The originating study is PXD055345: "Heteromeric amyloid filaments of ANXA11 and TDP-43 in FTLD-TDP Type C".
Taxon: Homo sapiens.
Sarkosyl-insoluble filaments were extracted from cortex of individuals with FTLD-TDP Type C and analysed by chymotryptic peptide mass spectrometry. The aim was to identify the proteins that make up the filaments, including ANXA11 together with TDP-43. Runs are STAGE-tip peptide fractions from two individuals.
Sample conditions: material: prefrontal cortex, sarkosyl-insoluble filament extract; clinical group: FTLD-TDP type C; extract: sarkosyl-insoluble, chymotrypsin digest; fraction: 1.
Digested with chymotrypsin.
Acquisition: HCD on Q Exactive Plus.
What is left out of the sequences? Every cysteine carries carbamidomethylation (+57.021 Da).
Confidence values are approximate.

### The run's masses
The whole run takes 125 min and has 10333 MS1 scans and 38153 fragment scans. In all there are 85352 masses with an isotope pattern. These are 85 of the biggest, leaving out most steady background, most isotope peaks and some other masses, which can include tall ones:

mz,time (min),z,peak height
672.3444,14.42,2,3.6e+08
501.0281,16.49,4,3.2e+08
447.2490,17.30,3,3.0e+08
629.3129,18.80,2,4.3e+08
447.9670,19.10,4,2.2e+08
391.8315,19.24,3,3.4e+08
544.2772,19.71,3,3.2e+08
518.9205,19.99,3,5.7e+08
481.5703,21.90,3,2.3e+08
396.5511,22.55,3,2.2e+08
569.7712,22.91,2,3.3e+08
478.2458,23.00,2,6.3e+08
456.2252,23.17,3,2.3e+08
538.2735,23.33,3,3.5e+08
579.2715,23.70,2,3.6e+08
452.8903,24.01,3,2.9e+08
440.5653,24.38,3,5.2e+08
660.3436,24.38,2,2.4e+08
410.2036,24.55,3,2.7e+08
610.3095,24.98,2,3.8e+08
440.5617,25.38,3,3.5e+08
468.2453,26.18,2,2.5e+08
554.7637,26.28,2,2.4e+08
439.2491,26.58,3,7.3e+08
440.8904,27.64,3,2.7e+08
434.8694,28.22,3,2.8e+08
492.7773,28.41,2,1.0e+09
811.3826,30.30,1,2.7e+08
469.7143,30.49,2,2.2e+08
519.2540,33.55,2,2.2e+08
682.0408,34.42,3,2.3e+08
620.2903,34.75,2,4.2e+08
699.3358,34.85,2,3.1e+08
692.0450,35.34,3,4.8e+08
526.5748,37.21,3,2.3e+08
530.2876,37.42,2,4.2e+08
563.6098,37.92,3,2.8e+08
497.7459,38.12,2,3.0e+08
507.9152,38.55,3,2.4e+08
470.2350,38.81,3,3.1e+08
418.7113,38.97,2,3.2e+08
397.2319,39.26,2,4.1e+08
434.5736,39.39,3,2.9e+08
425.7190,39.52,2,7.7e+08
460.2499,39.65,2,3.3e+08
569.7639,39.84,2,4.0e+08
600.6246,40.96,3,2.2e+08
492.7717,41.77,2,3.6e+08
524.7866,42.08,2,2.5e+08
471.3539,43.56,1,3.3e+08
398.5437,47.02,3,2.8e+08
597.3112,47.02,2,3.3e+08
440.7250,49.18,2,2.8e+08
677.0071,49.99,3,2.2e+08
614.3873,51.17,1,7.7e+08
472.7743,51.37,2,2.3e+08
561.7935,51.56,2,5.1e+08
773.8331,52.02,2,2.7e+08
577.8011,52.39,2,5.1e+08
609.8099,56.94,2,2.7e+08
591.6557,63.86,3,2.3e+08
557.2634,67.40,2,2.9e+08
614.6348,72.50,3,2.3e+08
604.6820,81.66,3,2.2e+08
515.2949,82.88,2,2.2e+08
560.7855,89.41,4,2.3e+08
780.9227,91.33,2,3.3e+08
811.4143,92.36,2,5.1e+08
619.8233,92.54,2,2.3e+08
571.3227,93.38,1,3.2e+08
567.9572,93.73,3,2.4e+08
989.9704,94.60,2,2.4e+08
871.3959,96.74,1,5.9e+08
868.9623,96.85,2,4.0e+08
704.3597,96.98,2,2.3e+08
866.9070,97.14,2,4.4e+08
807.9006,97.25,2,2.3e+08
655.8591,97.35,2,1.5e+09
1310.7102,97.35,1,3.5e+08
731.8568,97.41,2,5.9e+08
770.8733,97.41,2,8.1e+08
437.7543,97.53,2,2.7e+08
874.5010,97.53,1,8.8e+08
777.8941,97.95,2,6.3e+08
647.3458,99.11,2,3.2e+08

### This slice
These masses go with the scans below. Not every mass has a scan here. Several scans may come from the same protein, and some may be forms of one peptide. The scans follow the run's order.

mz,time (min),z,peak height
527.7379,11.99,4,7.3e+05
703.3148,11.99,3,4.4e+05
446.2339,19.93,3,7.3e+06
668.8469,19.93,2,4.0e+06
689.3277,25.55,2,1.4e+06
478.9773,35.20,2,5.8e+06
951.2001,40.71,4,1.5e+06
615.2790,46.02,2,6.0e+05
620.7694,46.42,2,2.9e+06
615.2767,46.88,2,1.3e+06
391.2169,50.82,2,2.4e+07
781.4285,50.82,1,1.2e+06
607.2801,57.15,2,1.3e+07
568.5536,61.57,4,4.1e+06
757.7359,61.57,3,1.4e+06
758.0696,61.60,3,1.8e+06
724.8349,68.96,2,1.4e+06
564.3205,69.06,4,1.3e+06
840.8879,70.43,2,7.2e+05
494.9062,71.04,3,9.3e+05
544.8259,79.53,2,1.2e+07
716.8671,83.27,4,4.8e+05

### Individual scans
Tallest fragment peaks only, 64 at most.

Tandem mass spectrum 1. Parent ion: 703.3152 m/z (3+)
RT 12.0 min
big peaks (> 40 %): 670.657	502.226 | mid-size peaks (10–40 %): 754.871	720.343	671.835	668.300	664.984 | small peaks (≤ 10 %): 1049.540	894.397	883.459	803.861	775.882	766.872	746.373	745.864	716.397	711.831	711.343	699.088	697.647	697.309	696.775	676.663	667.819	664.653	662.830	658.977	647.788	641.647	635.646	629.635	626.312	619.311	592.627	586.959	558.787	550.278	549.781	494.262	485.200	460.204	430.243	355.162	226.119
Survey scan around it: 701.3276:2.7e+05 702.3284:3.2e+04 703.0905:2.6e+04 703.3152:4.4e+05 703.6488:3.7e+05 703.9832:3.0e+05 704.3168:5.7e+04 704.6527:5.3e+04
Fragment matches: parent-98^3 = 670.657, b_4 = 502.226, y_13-98^2 = 754.871, y_11^2 = 671.835, b_6-98 = 668.300, y_4 = 460.204, y_13^2 = 803.861, b_13-98^2 = 775.882, y_9^2 = 558.787, internal-PQ = 226.119, b_12-98^2 = 711.831, y_6 = 716.397, parent-18^3+i = 697.647, b_8-98 = 894.397, b_11-98^2 = 647.788, parent-18^3 = 697.309, y_11-18^2 = 662.830, internal-PQE = 355.162, b_4-17 = 485.200, b_11^2 = 696.775, y_8^2 = 494.262, y_9-17^2 = 550.278, y_9-18^2 = 549.781
Sequence: RETDPS[Phospho]PEERDKKPQES
Match confidence: high, 90%

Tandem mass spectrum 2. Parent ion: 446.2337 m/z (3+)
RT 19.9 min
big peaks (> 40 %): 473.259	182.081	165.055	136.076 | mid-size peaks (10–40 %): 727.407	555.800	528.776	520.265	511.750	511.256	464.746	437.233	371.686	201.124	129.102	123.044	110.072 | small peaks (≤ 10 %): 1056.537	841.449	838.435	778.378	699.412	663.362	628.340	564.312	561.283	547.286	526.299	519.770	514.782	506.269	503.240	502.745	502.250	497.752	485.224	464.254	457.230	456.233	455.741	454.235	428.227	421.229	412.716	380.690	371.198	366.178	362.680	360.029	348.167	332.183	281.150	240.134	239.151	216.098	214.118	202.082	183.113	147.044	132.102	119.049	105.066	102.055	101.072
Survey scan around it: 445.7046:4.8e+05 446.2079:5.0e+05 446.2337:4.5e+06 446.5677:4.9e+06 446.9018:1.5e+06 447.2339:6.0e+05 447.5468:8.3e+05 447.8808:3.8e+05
Fragment matches: immonium Y = 136.076, y_1 = 182.081, b_9^2 = 528.776, b_9-17^2 = 520.265, b_8^2 = 464.746, b_6 = 727.407, b_9-18^2 = 519.770, b_7 = 841.449, b_5 = 628.340, b_8-17^2 = 456.233, immonium Q = 101.072, b_8-18^2 = 455.741, b_3 = 371.198, b_7-17^2 = 412.716, b_7^2 = 421.229, b_2-17 = 239.151, immonium E = 102.055, y_2 = 281.150, a_6 = 699.412, b_9 = 1056.537
Sequence: VRDKEVNSQVY
Match confidence: very high, 99%

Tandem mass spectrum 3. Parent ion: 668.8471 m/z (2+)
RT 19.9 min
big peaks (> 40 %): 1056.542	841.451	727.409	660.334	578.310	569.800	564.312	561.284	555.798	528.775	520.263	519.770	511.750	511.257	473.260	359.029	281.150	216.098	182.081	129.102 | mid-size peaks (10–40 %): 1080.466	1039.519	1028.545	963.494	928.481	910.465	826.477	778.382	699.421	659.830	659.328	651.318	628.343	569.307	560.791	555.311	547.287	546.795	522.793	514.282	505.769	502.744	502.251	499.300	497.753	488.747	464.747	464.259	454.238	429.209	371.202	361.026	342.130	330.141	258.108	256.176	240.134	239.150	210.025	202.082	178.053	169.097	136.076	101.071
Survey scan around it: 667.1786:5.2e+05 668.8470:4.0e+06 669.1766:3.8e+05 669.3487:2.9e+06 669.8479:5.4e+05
The same neutral mass as scan 2, in a different charge state and at about the same time. Shared peaks include that scan's b_5, b_6, b_7, b_8^2, b_9, b_9^2, y_1 and y_2.
Fragment matches: b_9^2 = 528.775, b_9-17^2 = 520.263, b_10^2 = 578.310, b_9 = 1056.542, b_10-17^2 = 569.800, b_7 = 841.451, parent-17^2 = 660.334, y_1 = 182.081, y_2 = 281.150, b_6 = 727.409, internal-SQ = 216.098, b_9-18^2 = 519.770, b_5 = 628.343, b_10-18^2 = 569.307, b_8 = 928.481, immonium Q = 101.071, immonium Y = 136.076, b_8^2 = 464.747, internal-VNSQ = 429.209, b_4 = 499.300, b_2-17 = 239.150, internal-NSQ = 330.141, b_9-17 = 1039.519, a_9 = 1028.545, b_2 = 256.176, b_3 = 371.202, b_8-18 = 910.465, internal-NS = 202.082
Sequence: VRDKEVNSQVY
Match confidence: very high, 99%

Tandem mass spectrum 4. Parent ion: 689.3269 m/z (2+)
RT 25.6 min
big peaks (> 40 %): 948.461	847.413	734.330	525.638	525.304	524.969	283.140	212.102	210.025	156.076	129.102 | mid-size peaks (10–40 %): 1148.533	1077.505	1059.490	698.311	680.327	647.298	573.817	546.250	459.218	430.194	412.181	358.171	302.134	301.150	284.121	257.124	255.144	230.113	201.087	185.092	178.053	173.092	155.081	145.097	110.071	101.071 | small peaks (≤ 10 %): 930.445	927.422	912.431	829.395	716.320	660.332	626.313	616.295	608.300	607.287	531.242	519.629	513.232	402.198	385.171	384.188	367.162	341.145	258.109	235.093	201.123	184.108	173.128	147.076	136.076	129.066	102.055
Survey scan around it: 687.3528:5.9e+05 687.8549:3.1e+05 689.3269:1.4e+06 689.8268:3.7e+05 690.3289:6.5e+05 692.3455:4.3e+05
Fragment matches: y_7 = 734.330, y_9 = 948.461, y_1 = 156.076, b_3-18 = 212.102, b_4-18 = 283.140, y_8 = 847.413, b_3 = 230.113, y_10 = 1077.505, y_2 = 257.124, y_6 = 647.298, y_5 = 546.250, immonium H = 110.071, internal-AT = 173.092, y_3 = 358.171, y_10-18 = 1059.490, y_4 = 459.218, y_11 = 1148.533, internal-TAE = 302.134, internal-AT-28 = 145.097, b_5-18 = 412.181, internal-AT-18 = 155.081, internal-TAE-18 = 284.121, b_5 = 430.194, parent-18^2 = 680.327, internal-AE = 201.087, b_4 = 301.150, a_2 = 101.071, b_7-18 = 626.313, b_6-18 = 513.232, y_9-18 = 930.445, internal-LS-28 = 173.128, y_12-18^2 = 616.295, b_2 = 129.066, immonium E = 102.055, b_6 = 531.242, a_5 = 402.198, internal-LS = 201.123, y_7-18 = 716.320
Sequence: GATAETLSTSTTTH
Match confidence: very high, 99%

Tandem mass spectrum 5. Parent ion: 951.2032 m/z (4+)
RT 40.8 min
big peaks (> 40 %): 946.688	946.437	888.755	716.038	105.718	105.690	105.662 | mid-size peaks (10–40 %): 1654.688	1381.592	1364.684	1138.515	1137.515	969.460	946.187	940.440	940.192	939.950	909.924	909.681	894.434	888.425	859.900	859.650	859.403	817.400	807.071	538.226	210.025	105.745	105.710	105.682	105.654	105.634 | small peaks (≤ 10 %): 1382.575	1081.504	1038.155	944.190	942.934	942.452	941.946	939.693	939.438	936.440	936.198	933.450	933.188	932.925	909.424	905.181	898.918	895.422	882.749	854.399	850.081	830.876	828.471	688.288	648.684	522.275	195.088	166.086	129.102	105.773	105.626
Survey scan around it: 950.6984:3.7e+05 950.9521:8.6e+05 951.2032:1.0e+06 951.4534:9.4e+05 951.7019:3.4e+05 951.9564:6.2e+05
Fragment matches: parent-17^4+i = 946.688, parent-17^4 = 946.437, b_19^3 = 716.038, b_24^3+i = 888.755, b_22^3 = 807.071, b_26^3 = 969.460, b_24^3 = 888.425, y_7 = 894.434, parent-18^4 = 946.187, y_11 = 1381.592, y_9+i = 1138.515, y_9 = 1137.515, y_14 = 1654.688, b_17^3 = 648.684, y_27^3 = 1038.155, b_9^2 = 522.275, b_6 = 688.288, b_23^3 = 850.081, y_1 = 166.086
Sequence: REGSEEKVKPPRPRAPESDTGDEDQDQERDTVF with an M+2 precursor
Match confidence: high, 90%

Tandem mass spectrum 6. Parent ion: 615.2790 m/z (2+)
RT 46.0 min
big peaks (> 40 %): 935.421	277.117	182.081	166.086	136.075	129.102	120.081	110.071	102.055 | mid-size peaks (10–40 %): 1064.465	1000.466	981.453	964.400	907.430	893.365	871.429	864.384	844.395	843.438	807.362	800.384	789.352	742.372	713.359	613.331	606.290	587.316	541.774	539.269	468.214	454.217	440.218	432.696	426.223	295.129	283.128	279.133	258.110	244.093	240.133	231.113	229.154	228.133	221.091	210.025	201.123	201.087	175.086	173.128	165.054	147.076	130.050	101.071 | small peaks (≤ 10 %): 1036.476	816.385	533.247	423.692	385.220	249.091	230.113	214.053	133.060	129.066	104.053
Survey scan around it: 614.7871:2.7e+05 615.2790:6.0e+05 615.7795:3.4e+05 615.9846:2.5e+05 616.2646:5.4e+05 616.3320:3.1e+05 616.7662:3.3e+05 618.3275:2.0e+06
Fragment matches: y_1 = 166.086, y_2-18 = 277.117, immonium F = 120.081, b_9 = 935.421, immonium E = 102.055, b_10 = 1064.465, b_8 = 864.384, b_8^2 = 432.696, b_7 = 807.362, b_9-64 = 871.429, b_10-64 = 1000.466, a_9 = 907.430, b_9^2 = 468.214, a_2 = 221.091, y_9 = 981.453, b_8-64 = 800.384, y_2 = 295.129, internal-DGA = 244.093, b_7-18 = 789.352, internal-GAE = 258.110, b_8-18^2 = 423.692, a_10 = 1036.476, immonium M = 104.053, b_2 = 249.091
Sequence: TM[Oxidation]SRSLDGAEF
Match confidence: very high, 99%

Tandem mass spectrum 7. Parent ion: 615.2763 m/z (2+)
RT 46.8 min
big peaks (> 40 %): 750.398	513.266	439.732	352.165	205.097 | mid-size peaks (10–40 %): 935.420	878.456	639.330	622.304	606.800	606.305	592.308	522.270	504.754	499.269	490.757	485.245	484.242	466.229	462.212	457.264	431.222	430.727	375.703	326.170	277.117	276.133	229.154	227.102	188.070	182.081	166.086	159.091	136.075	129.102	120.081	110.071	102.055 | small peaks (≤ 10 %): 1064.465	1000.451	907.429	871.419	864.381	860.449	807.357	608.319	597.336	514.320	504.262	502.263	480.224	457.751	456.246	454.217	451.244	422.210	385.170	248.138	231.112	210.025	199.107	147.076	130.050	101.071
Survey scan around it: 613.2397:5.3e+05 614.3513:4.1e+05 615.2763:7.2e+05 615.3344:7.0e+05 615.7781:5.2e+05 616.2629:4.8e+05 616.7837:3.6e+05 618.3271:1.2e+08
Same precursor as scan 6. The peaks in common include that scan's b_7, b_8, b_9, b_10 and y_1.
Fragment matches: immonium F = 120.081, y_1 = 166.086, y_2-18 = 277.117, b_9 = 935.420, immonium E = 102.055, b_9-64 = 871.419, b_10 = 1064.465, b_8 = 864.381, b_7 = 807.357, a_9 = 907.429
Sequence: TM[Oxidation]SRSLDGAEF
Match confidence: high, 90%

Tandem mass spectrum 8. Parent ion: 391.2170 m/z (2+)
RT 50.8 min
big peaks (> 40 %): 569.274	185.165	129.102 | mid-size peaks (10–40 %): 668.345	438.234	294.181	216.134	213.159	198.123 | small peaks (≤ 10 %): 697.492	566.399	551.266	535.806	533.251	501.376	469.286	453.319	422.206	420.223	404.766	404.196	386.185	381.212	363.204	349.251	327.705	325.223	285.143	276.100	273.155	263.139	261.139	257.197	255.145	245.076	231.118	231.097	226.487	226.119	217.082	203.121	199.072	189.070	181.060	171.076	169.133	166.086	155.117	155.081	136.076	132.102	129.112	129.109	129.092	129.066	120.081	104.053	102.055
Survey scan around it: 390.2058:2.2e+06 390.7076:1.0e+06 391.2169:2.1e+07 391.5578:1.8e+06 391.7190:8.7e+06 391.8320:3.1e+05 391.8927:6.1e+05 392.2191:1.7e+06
Fragment matches: a_2 = 185.165, y_5 = 569.274, b_2 = 213.159, internal-SK = 216.134, y_4 = 438.234, y_2 = 294.181, internal-SK-18 = 198.123, y_6 = 668.345, internal-GSK = 273.155, internal-MGSK = 404.196, internal-GSK-18 = 255.145, y_3 = 381.212, immonium F = 120.081, immonium M = 104.053, y_5-18 = 551.266, internal-MGS = 276.100, internal-VM-28 = 203.121, y_1 = 166.086, y_5^2 = 285.143, y_3-18 = 363.204, internal-MG = 189.070, y_4-18 = 420.223, internal-VM = 231.118
Sequence: LVMGSKF
Match confidence: very high, 99%

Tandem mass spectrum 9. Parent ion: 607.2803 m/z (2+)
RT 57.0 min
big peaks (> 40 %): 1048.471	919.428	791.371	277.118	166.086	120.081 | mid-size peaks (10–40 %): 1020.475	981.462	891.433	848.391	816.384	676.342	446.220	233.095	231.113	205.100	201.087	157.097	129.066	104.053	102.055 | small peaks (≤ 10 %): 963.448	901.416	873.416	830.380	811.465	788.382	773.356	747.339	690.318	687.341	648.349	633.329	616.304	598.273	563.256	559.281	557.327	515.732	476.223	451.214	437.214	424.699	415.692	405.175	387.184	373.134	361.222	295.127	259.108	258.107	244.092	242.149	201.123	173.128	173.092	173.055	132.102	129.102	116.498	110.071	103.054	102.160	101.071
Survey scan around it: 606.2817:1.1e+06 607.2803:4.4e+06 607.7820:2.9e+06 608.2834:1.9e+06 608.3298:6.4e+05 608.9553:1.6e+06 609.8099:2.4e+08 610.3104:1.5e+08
Compared with scan 7, the neutral mass is about 15.99 Da lighter. The peaks in common include that scan's y_1. Shifted by that mass: scan 7's b_7 to 791.371, b_8 to 848.391, b_9 to 919.428, b_10 to 1048.471.
Fragment matches: y_1 = 166.086, immonium F = 120.081, b_9 = 919.428, y_2-18 = 277.118, b_10 = 1048.471, b_7 = 791.371, a_9 = 891.433, immonium E = 102.055, b_8 = 848.391, a_2 = 205.100, y_9 = 981.462, a_10 = 1020.475, internal-AE = 201.087, b_2 = 233.095, b_6 = 676.342, immonium M = 104.053, internal-GA = 129.066, internal-GA-28 = 101.071, y_2 = 295.127, b_9-18^2 = 451.214, b_4 = 476.223, a_6 = 648.349, b_8-18^2 = 415.692, b_8^2 = 424.699, internal-DGA = 244.092, internal-SL-28 = 173.128, internal-GAE = 258.107, b_9-18 = 901.416, y_9-18 = 963.448, internal-DGAE = 373.134, internal-AE-28 = 173.092, y_4-18 = 405.175, b_7-18^2 = 387.184, b_5 = 563.256, b_7-18 = 773.356, b_10-18^2 = 515.732, internal-DG = 173.055, b_8-18 = 830.380, internal-SL = 201.123, parent-18^2 = 598.273
Sequence: TMSRSLDGAEF
Match confidence: very high, 99%

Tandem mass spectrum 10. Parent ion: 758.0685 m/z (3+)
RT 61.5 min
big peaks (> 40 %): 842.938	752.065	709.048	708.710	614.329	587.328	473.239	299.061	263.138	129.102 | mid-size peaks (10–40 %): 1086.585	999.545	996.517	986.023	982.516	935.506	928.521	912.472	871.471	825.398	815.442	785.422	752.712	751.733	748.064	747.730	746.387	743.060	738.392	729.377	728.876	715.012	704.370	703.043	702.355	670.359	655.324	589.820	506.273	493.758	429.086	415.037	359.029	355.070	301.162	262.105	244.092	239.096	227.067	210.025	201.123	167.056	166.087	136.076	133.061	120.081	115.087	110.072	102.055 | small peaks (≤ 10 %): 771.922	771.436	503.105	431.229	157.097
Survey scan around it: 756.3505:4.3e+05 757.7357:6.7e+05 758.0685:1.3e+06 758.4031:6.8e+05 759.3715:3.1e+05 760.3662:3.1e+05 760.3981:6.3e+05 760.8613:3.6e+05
Fragment matches: b_16^2 = 842.938, y_2 = 263.138, parent-17^3 = 752.065, y_5 = 587.328, b_19-17^2 = 996.517, parent-18^3 = 751.733, b_9^2 = 493.758, immonium F = 120.081, y_18^2 = 986.023, y_8 = 928.521, b_14^2+i = 729.377, y_10 = 1086.585, b_3 = 301.162, b_17-17^2 = 912.472, y_16^2 = 871.471, y_17^2 = 935.506, b_15^2 = 785.422, y_1 = 166.087, y_7 = 815.442, y_9-17 = 982.516, y_6 = 702.355, b_14^2 = 728.876, y_9 = 999.545, y_4 = 431.229, y_14^2 = 771.922
Sequence: SGRTQAQTRQASALIDRPAPF with an M+1 precursor
Match confidence: very high, 99%

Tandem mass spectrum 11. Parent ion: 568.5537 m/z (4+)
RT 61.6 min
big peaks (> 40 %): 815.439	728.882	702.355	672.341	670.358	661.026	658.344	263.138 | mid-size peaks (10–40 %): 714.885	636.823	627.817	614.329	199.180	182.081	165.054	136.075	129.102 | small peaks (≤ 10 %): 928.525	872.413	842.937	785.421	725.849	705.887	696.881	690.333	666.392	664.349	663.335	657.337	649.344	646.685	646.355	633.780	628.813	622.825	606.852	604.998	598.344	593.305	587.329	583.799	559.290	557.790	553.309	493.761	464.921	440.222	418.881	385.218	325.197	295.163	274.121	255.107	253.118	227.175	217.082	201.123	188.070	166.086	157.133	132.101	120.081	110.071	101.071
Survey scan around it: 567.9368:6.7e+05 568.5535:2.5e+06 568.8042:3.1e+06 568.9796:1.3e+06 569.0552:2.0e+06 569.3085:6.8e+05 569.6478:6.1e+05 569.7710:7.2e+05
Fragment matches: b_19^3 = 670.358, b_13^2 = 672.341, b_14^2 = 728.882, y_6 = 702.355, y_2 = 263.138, y_7 = 815.439, b_12^2 = 636.823, b_12-18^2 = 627.817, b_17^3 = 614.329, internal-LI-28 = 199.180, y_5 = 587.329, b_11^2 = 593.305, b_16^2 = 842.937, immonium F = 120.081, b_18^3 = 646.685, y_8 = 928.525, y_1 = 166.086, internal-RPA = 325.197, b_9^2 = 493.761, internal-IDR = 385.218, b_13-18^2 = 663.335, internal-DRPA = 440.222, internal-LI = 227.175, b_15^2 = 785.421, immonium Q = 101.071, b_10^2 = 557.790
Sequence: SGRTQAQTRQASALIDRPAPF
Match confidence: very high, 99%

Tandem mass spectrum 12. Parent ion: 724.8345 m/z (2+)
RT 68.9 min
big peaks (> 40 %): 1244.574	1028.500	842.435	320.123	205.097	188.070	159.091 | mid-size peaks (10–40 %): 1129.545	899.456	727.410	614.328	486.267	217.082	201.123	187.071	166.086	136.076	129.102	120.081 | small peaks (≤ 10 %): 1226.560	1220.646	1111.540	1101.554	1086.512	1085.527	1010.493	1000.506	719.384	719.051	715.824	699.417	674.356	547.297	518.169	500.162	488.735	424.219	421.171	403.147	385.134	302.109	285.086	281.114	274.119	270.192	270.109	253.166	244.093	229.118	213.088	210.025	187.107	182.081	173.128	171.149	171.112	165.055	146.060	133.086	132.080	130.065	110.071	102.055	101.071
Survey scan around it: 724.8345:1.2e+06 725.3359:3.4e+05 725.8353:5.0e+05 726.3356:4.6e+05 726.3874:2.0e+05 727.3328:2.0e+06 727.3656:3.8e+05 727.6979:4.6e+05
Fragment matches: y_1 = 205.097, b_11 = 1244.574, b_7 = 842.435, b_9 = 1028.500, y_2 = 320.123, immonium W = 159.091, b_6 = 727.410, b_4 = 486.267, b_10 = 1129.545, b_5 = 614.328, b_8 = 899.456, internal-TD = 217.082, internal-GE = 187.071, internal-LD-28 = 201.123, immonium E = 102.055, a_9 = 1000.506, a_6 = 699.417, a_10 = 1101.554, internal-DGET = 403.147, b_10-18 = 1111.540, b_2-17 = 253.166, y_3 = 421.171, b_11-18 = 1226.560, b_9-18 = 1010.493, b_2 = 270.192, immonium Q = 101.071, parent-18^2 = 715.824, internal-DQ = 244.093, internal-LD = 229.118
Sequence: LRTDQLDGETDW
Match confidence: high, 90%
Other possibilities: IRTDQLDGETDW - very low, 10%

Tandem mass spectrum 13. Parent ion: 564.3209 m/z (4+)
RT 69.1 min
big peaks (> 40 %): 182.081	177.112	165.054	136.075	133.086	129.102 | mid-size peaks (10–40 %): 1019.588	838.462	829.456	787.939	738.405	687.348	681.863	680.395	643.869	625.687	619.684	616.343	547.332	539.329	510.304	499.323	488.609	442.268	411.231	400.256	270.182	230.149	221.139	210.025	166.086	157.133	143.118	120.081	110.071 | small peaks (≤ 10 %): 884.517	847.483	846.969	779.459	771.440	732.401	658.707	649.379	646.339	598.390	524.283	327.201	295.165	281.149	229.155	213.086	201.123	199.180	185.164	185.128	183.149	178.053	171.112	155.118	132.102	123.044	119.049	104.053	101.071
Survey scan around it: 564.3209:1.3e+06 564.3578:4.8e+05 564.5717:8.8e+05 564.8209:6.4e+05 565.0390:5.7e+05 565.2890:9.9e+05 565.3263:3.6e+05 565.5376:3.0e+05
Fragment matches: y_1 = 182.081, immonium Y = 136.075, b_12^2 = 681.863, a_2 = 157.133, b_11^2 = 616.343, b_13^2 = 738.405, b_11^3 = 411.231, b_14^2 = 787.939, b_9^2 = 510.304, immonium H = 110.071, internal-AVV = 270.182, b_15-18^2 = 829.456, b_15^2 = 838.462, y_6 = 680.395, b_17^3 = 625.687, internal-VTKA = 400.256, b_4 = 442.268, y_2 = 281.149, b_2 = 185.128, y_7 = 779.459, immonium M = 104.053, b_18^3 = 658.707, immonium Q = 101.071
Sequence: AIKEAKLQHPDMLVTKAVVY
Match confidence: very high, 99%

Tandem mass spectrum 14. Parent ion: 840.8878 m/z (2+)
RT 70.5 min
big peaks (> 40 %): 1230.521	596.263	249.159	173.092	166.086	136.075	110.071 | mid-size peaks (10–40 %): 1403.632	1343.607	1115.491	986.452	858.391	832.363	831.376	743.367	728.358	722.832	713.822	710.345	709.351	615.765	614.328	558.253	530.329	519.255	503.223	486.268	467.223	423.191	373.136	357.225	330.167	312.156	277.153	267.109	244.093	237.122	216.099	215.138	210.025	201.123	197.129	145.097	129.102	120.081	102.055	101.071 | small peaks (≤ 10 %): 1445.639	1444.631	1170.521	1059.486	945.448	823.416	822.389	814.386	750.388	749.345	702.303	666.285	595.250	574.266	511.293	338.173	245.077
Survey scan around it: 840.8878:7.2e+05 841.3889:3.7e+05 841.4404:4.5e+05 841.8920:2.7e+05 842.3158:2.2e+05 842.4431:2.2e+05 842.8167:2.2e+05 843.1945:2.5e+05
Fragment matches: b_10 = 1230.521, y_1 = 166.086, b_7 = 858.391, b_9 = 1115.491, immonium F = 120.081, b_11 = 1343.607, b_4 = 486.268, b_6 = 743.367, y_2 = 237.122, b_8 = 986.452, b_10^2 = 615.765, b_5 = 614.328, b_12^2 = 722.832, internal-SLE-18 = 312.156, b_12-18^2 = 713.822, parent-17^2 = 832.363, immonium E = 102.055, immonium Q = 101.071, b_9^2 = 558.253, internal-QED = 373.136, internal-SLE = 330.167, b_3 = 357.225, y_3 = 338.173, b_13-18^2 = 749.345
Sequence: RSLEQEDQEDITAF
Match confidence: very high, 99%

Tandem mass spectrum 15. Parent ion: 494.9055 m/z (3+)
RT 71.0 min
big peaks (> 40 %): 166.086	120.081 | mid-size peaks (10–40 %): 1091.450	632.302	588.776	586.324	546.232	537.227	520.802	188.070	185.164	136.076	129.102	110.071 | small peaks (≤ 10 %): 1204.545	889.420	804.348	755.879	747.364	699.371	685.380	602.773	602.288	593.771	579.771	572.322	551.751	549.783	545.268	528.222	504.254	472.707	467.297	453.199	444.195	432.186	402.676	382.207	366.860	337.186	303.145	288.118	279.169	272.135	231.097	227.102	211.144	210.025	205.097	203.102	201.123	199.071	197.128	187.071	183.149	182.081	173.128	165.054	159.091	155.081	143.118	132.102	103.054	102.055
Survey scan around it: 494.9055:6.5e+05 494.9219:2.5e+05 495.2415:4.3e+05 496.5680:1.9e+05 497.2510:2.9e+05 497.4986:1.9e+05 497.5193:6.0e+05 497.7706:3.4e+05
Fragment matches: immonium F = 120.081, y_1 = 166.086, b_10^2 = 546.232, b_10-18^2 = 537.227, b_10 = 1091.450, y_2 = 279.169, b_11-18^2 = 593.771, immonium E = 102.055, b_7 = 804.348, b_11 = 1204.545, b_11^2 = 602.773, internal-TE = 231.097, b_5 = 602.288, b_7^2 = 402.676, b_8-18^2 = 444.195, b_2 = 272.135, internal-TE-28 = 203.102, b_8^2 = 453.199, internal-TEG = 288.118, internal-EG = 187.071
Sequence: RDKSDSDTEGLLF
Match confidence: very high, 99%

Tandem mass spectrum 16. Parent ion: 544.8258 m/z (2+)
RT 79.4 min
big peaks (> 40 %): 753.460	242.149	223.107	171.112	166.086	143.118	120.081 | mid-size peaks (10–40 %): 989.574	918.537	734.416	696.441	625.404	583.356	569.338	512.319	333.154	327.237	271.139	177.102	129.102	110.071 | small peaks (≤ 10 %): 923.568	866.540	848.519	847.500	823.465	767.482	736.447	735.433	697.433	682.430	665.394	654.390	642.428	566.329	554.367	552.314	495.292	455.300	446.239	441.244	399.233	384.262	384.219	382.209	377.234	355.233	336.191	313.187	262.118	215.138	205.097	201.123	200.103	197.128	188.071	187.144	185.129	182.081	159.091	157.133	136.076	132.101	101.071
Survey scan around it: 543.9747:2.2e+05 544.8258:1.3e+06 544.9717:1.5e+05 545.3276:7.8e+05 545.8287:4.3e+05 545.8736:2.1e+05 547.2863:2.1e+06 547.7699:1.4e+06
Fragment matches: y_1 = 166.086, b_2 = 171.112, y_2 = 223.107, immonium F = 120.081, a_2 = 143.118, b_3 = 242.149, b_8 = 753.460, y_9 = 918.537, y_7 = 734.416, b_7 = 625.404, a_4 = 327.237, internal-AAQ = 271.139, y_10 = 989.574, b_4 = 355.233, y_10^2 = 495.292, y_3 = 336.191, b_6 = 554.367, y_8 = 847.500, b_9 = 866.540, internal-KAAQ = 399.233, y_2-18 = 205.097, internal-AI-28 = 157.133, immonium Q = 101.071, b_8^2 = 377.234, b_10 = 923.568, internal-AAIK = 384.262, internal-AQL = 313.187, y_4-18 = 446.239, internal-AQ = 200.103, internal-AI = 185.129
Sequence: VAAIKAAQLGF
Match confidence: very high, 99%

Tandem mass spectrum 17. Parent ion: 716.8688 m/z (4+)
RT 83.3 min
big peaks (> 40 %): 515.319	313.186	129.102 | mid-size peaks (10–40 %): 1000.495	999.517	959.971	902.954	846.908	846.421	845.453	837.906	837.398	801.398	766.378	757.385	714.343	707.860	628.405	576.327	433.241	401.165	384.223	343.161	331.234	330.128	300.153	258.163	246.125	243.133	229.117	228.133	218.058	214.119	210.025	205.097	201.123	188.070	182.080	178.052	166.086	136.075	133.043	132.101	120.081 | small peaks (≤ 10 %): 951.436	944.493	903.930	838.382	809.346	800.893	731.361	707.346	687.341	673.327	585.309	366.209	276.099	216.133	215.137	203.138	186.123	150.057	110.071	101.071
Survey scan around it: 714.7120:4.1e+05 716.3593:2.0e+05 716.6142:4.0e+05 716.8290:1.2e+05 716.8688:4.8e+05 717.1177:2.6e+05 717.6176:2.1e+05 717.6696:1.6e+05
Fragment matches: y_5 = 515.319, internal-PSK = 313.186, y_8 = 845.453, immonium C(cam) = 133.043, b_17^2 = 959.971, b_15^2 = 846.421, internal-LNVG = 384.223, y_1 = 132.101, b_16^2 = 902.954, y_5^2 = 258.163, b_15-17^2 = 837.906, y_4-17^2 = 201.123, y_13-18^2 = 707.860, y_6 = 628.405, b_14-18^2 = 757.385, internal-LGG = 228.133, y_3 = 331.234, b_15-18^2 = 837.398, b_14^2 = 766.378, b_18-18^2 = 1000.495, b_6-17 = 714.343, b_18^3 = 673.327, b_6 = 731.361, b_5-17 = 585.309, b_13-17^2 = 707.346, y_2 = 203.138
Sequence: KTVCIEKNETLGGTCLNVGCIPSKAL with an M+2 precursor
Match confidence: high, 90%

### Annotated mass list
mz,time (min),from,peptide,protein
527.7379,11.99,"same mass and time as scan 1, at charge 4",RETDPS[Phospho]PEERDKKPQES,EPB41L1
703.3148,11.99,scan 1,RETDPS[Phospho]PEERDKKPQES,EPB41L1
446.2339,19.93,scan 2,VRDKEVNSQVY,ATP9A
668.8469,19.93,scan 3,VRDKEVNSQVY,ATP9A
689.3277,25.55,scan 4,GATAETLSTSTTTH,EPB41L1
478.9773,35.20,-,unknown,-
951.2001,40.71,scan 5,REGSEEKVKPPRPRAPESDTGDEDQDQERDTVF with an M+2 precursor,EPB41L1
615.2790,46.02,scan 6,TM[Oxidation]SRSLDGAEF,EPB41L1
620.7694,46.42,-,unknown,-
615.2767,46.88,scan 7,TM[Oxidation]SRSLDGAEF,EPB41L1
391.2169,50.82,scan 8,LVMGSKF,EPB41L1
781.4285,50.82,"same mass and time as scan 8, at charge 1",LVMGSKF,EPB41L1
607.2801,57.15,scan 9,TMSRSLDGAEF,EPB41L1
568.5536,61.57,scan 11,SGRTQAQTRQASALIDRPAPF,EPB41L1
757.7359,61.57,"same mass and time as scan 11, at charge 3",SGRTQAQTRQASALIDRPAPF,EPB41L1
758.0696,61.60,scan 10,SGRTQAQTRQASALIDRPAPF with an M+1 precursor,EPB41L1
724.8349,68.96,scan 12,LRTDQLDGETDW,ATP9A (or a close relative)
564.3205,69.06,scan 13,AIKEAKLQHPDMLVTKAVVY,EPB41L1
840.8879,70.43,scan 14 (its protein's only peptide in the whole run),RSLEQEDQEDITAF,TBL3 (rests on one peptide)
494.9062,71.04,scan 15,RDKSDSDTEGLLF,EPB41L1
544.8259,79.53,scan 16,VAAIKAAQLGF,DLD
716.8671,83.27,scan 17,KTVCIEKNETLGGTCLNVGCIPSKAL with an M+2 precursor,DLD

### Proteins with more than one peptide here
- Scans 1, 4, 5, 6, 7, 8, 9, 10, 11, 13 and 15: 8 peptides of Band 4.1-like protein 1 (EPB41L1, Q9H4G0). These scans cover residues 387-393, 396-416, 426-436, 561-593, 645-657, 797-810 and 845-881 of its 881 residues.
- Scans 2, 3 and 12: 2 peptides of Probable phospholipid-transporting ATPase IIA (ATP9A, O75110). These scans cover residues 129-139 and 187-198 of its 1047 residues. 1 of the peptides could also come from a close relative.
- Scans 16 and 17: 2 peptides of Dihydrolipoyl dehydrogenase, mitochondrial (DLD, P09622). These scans cover residues 55-91 of its 509 residues.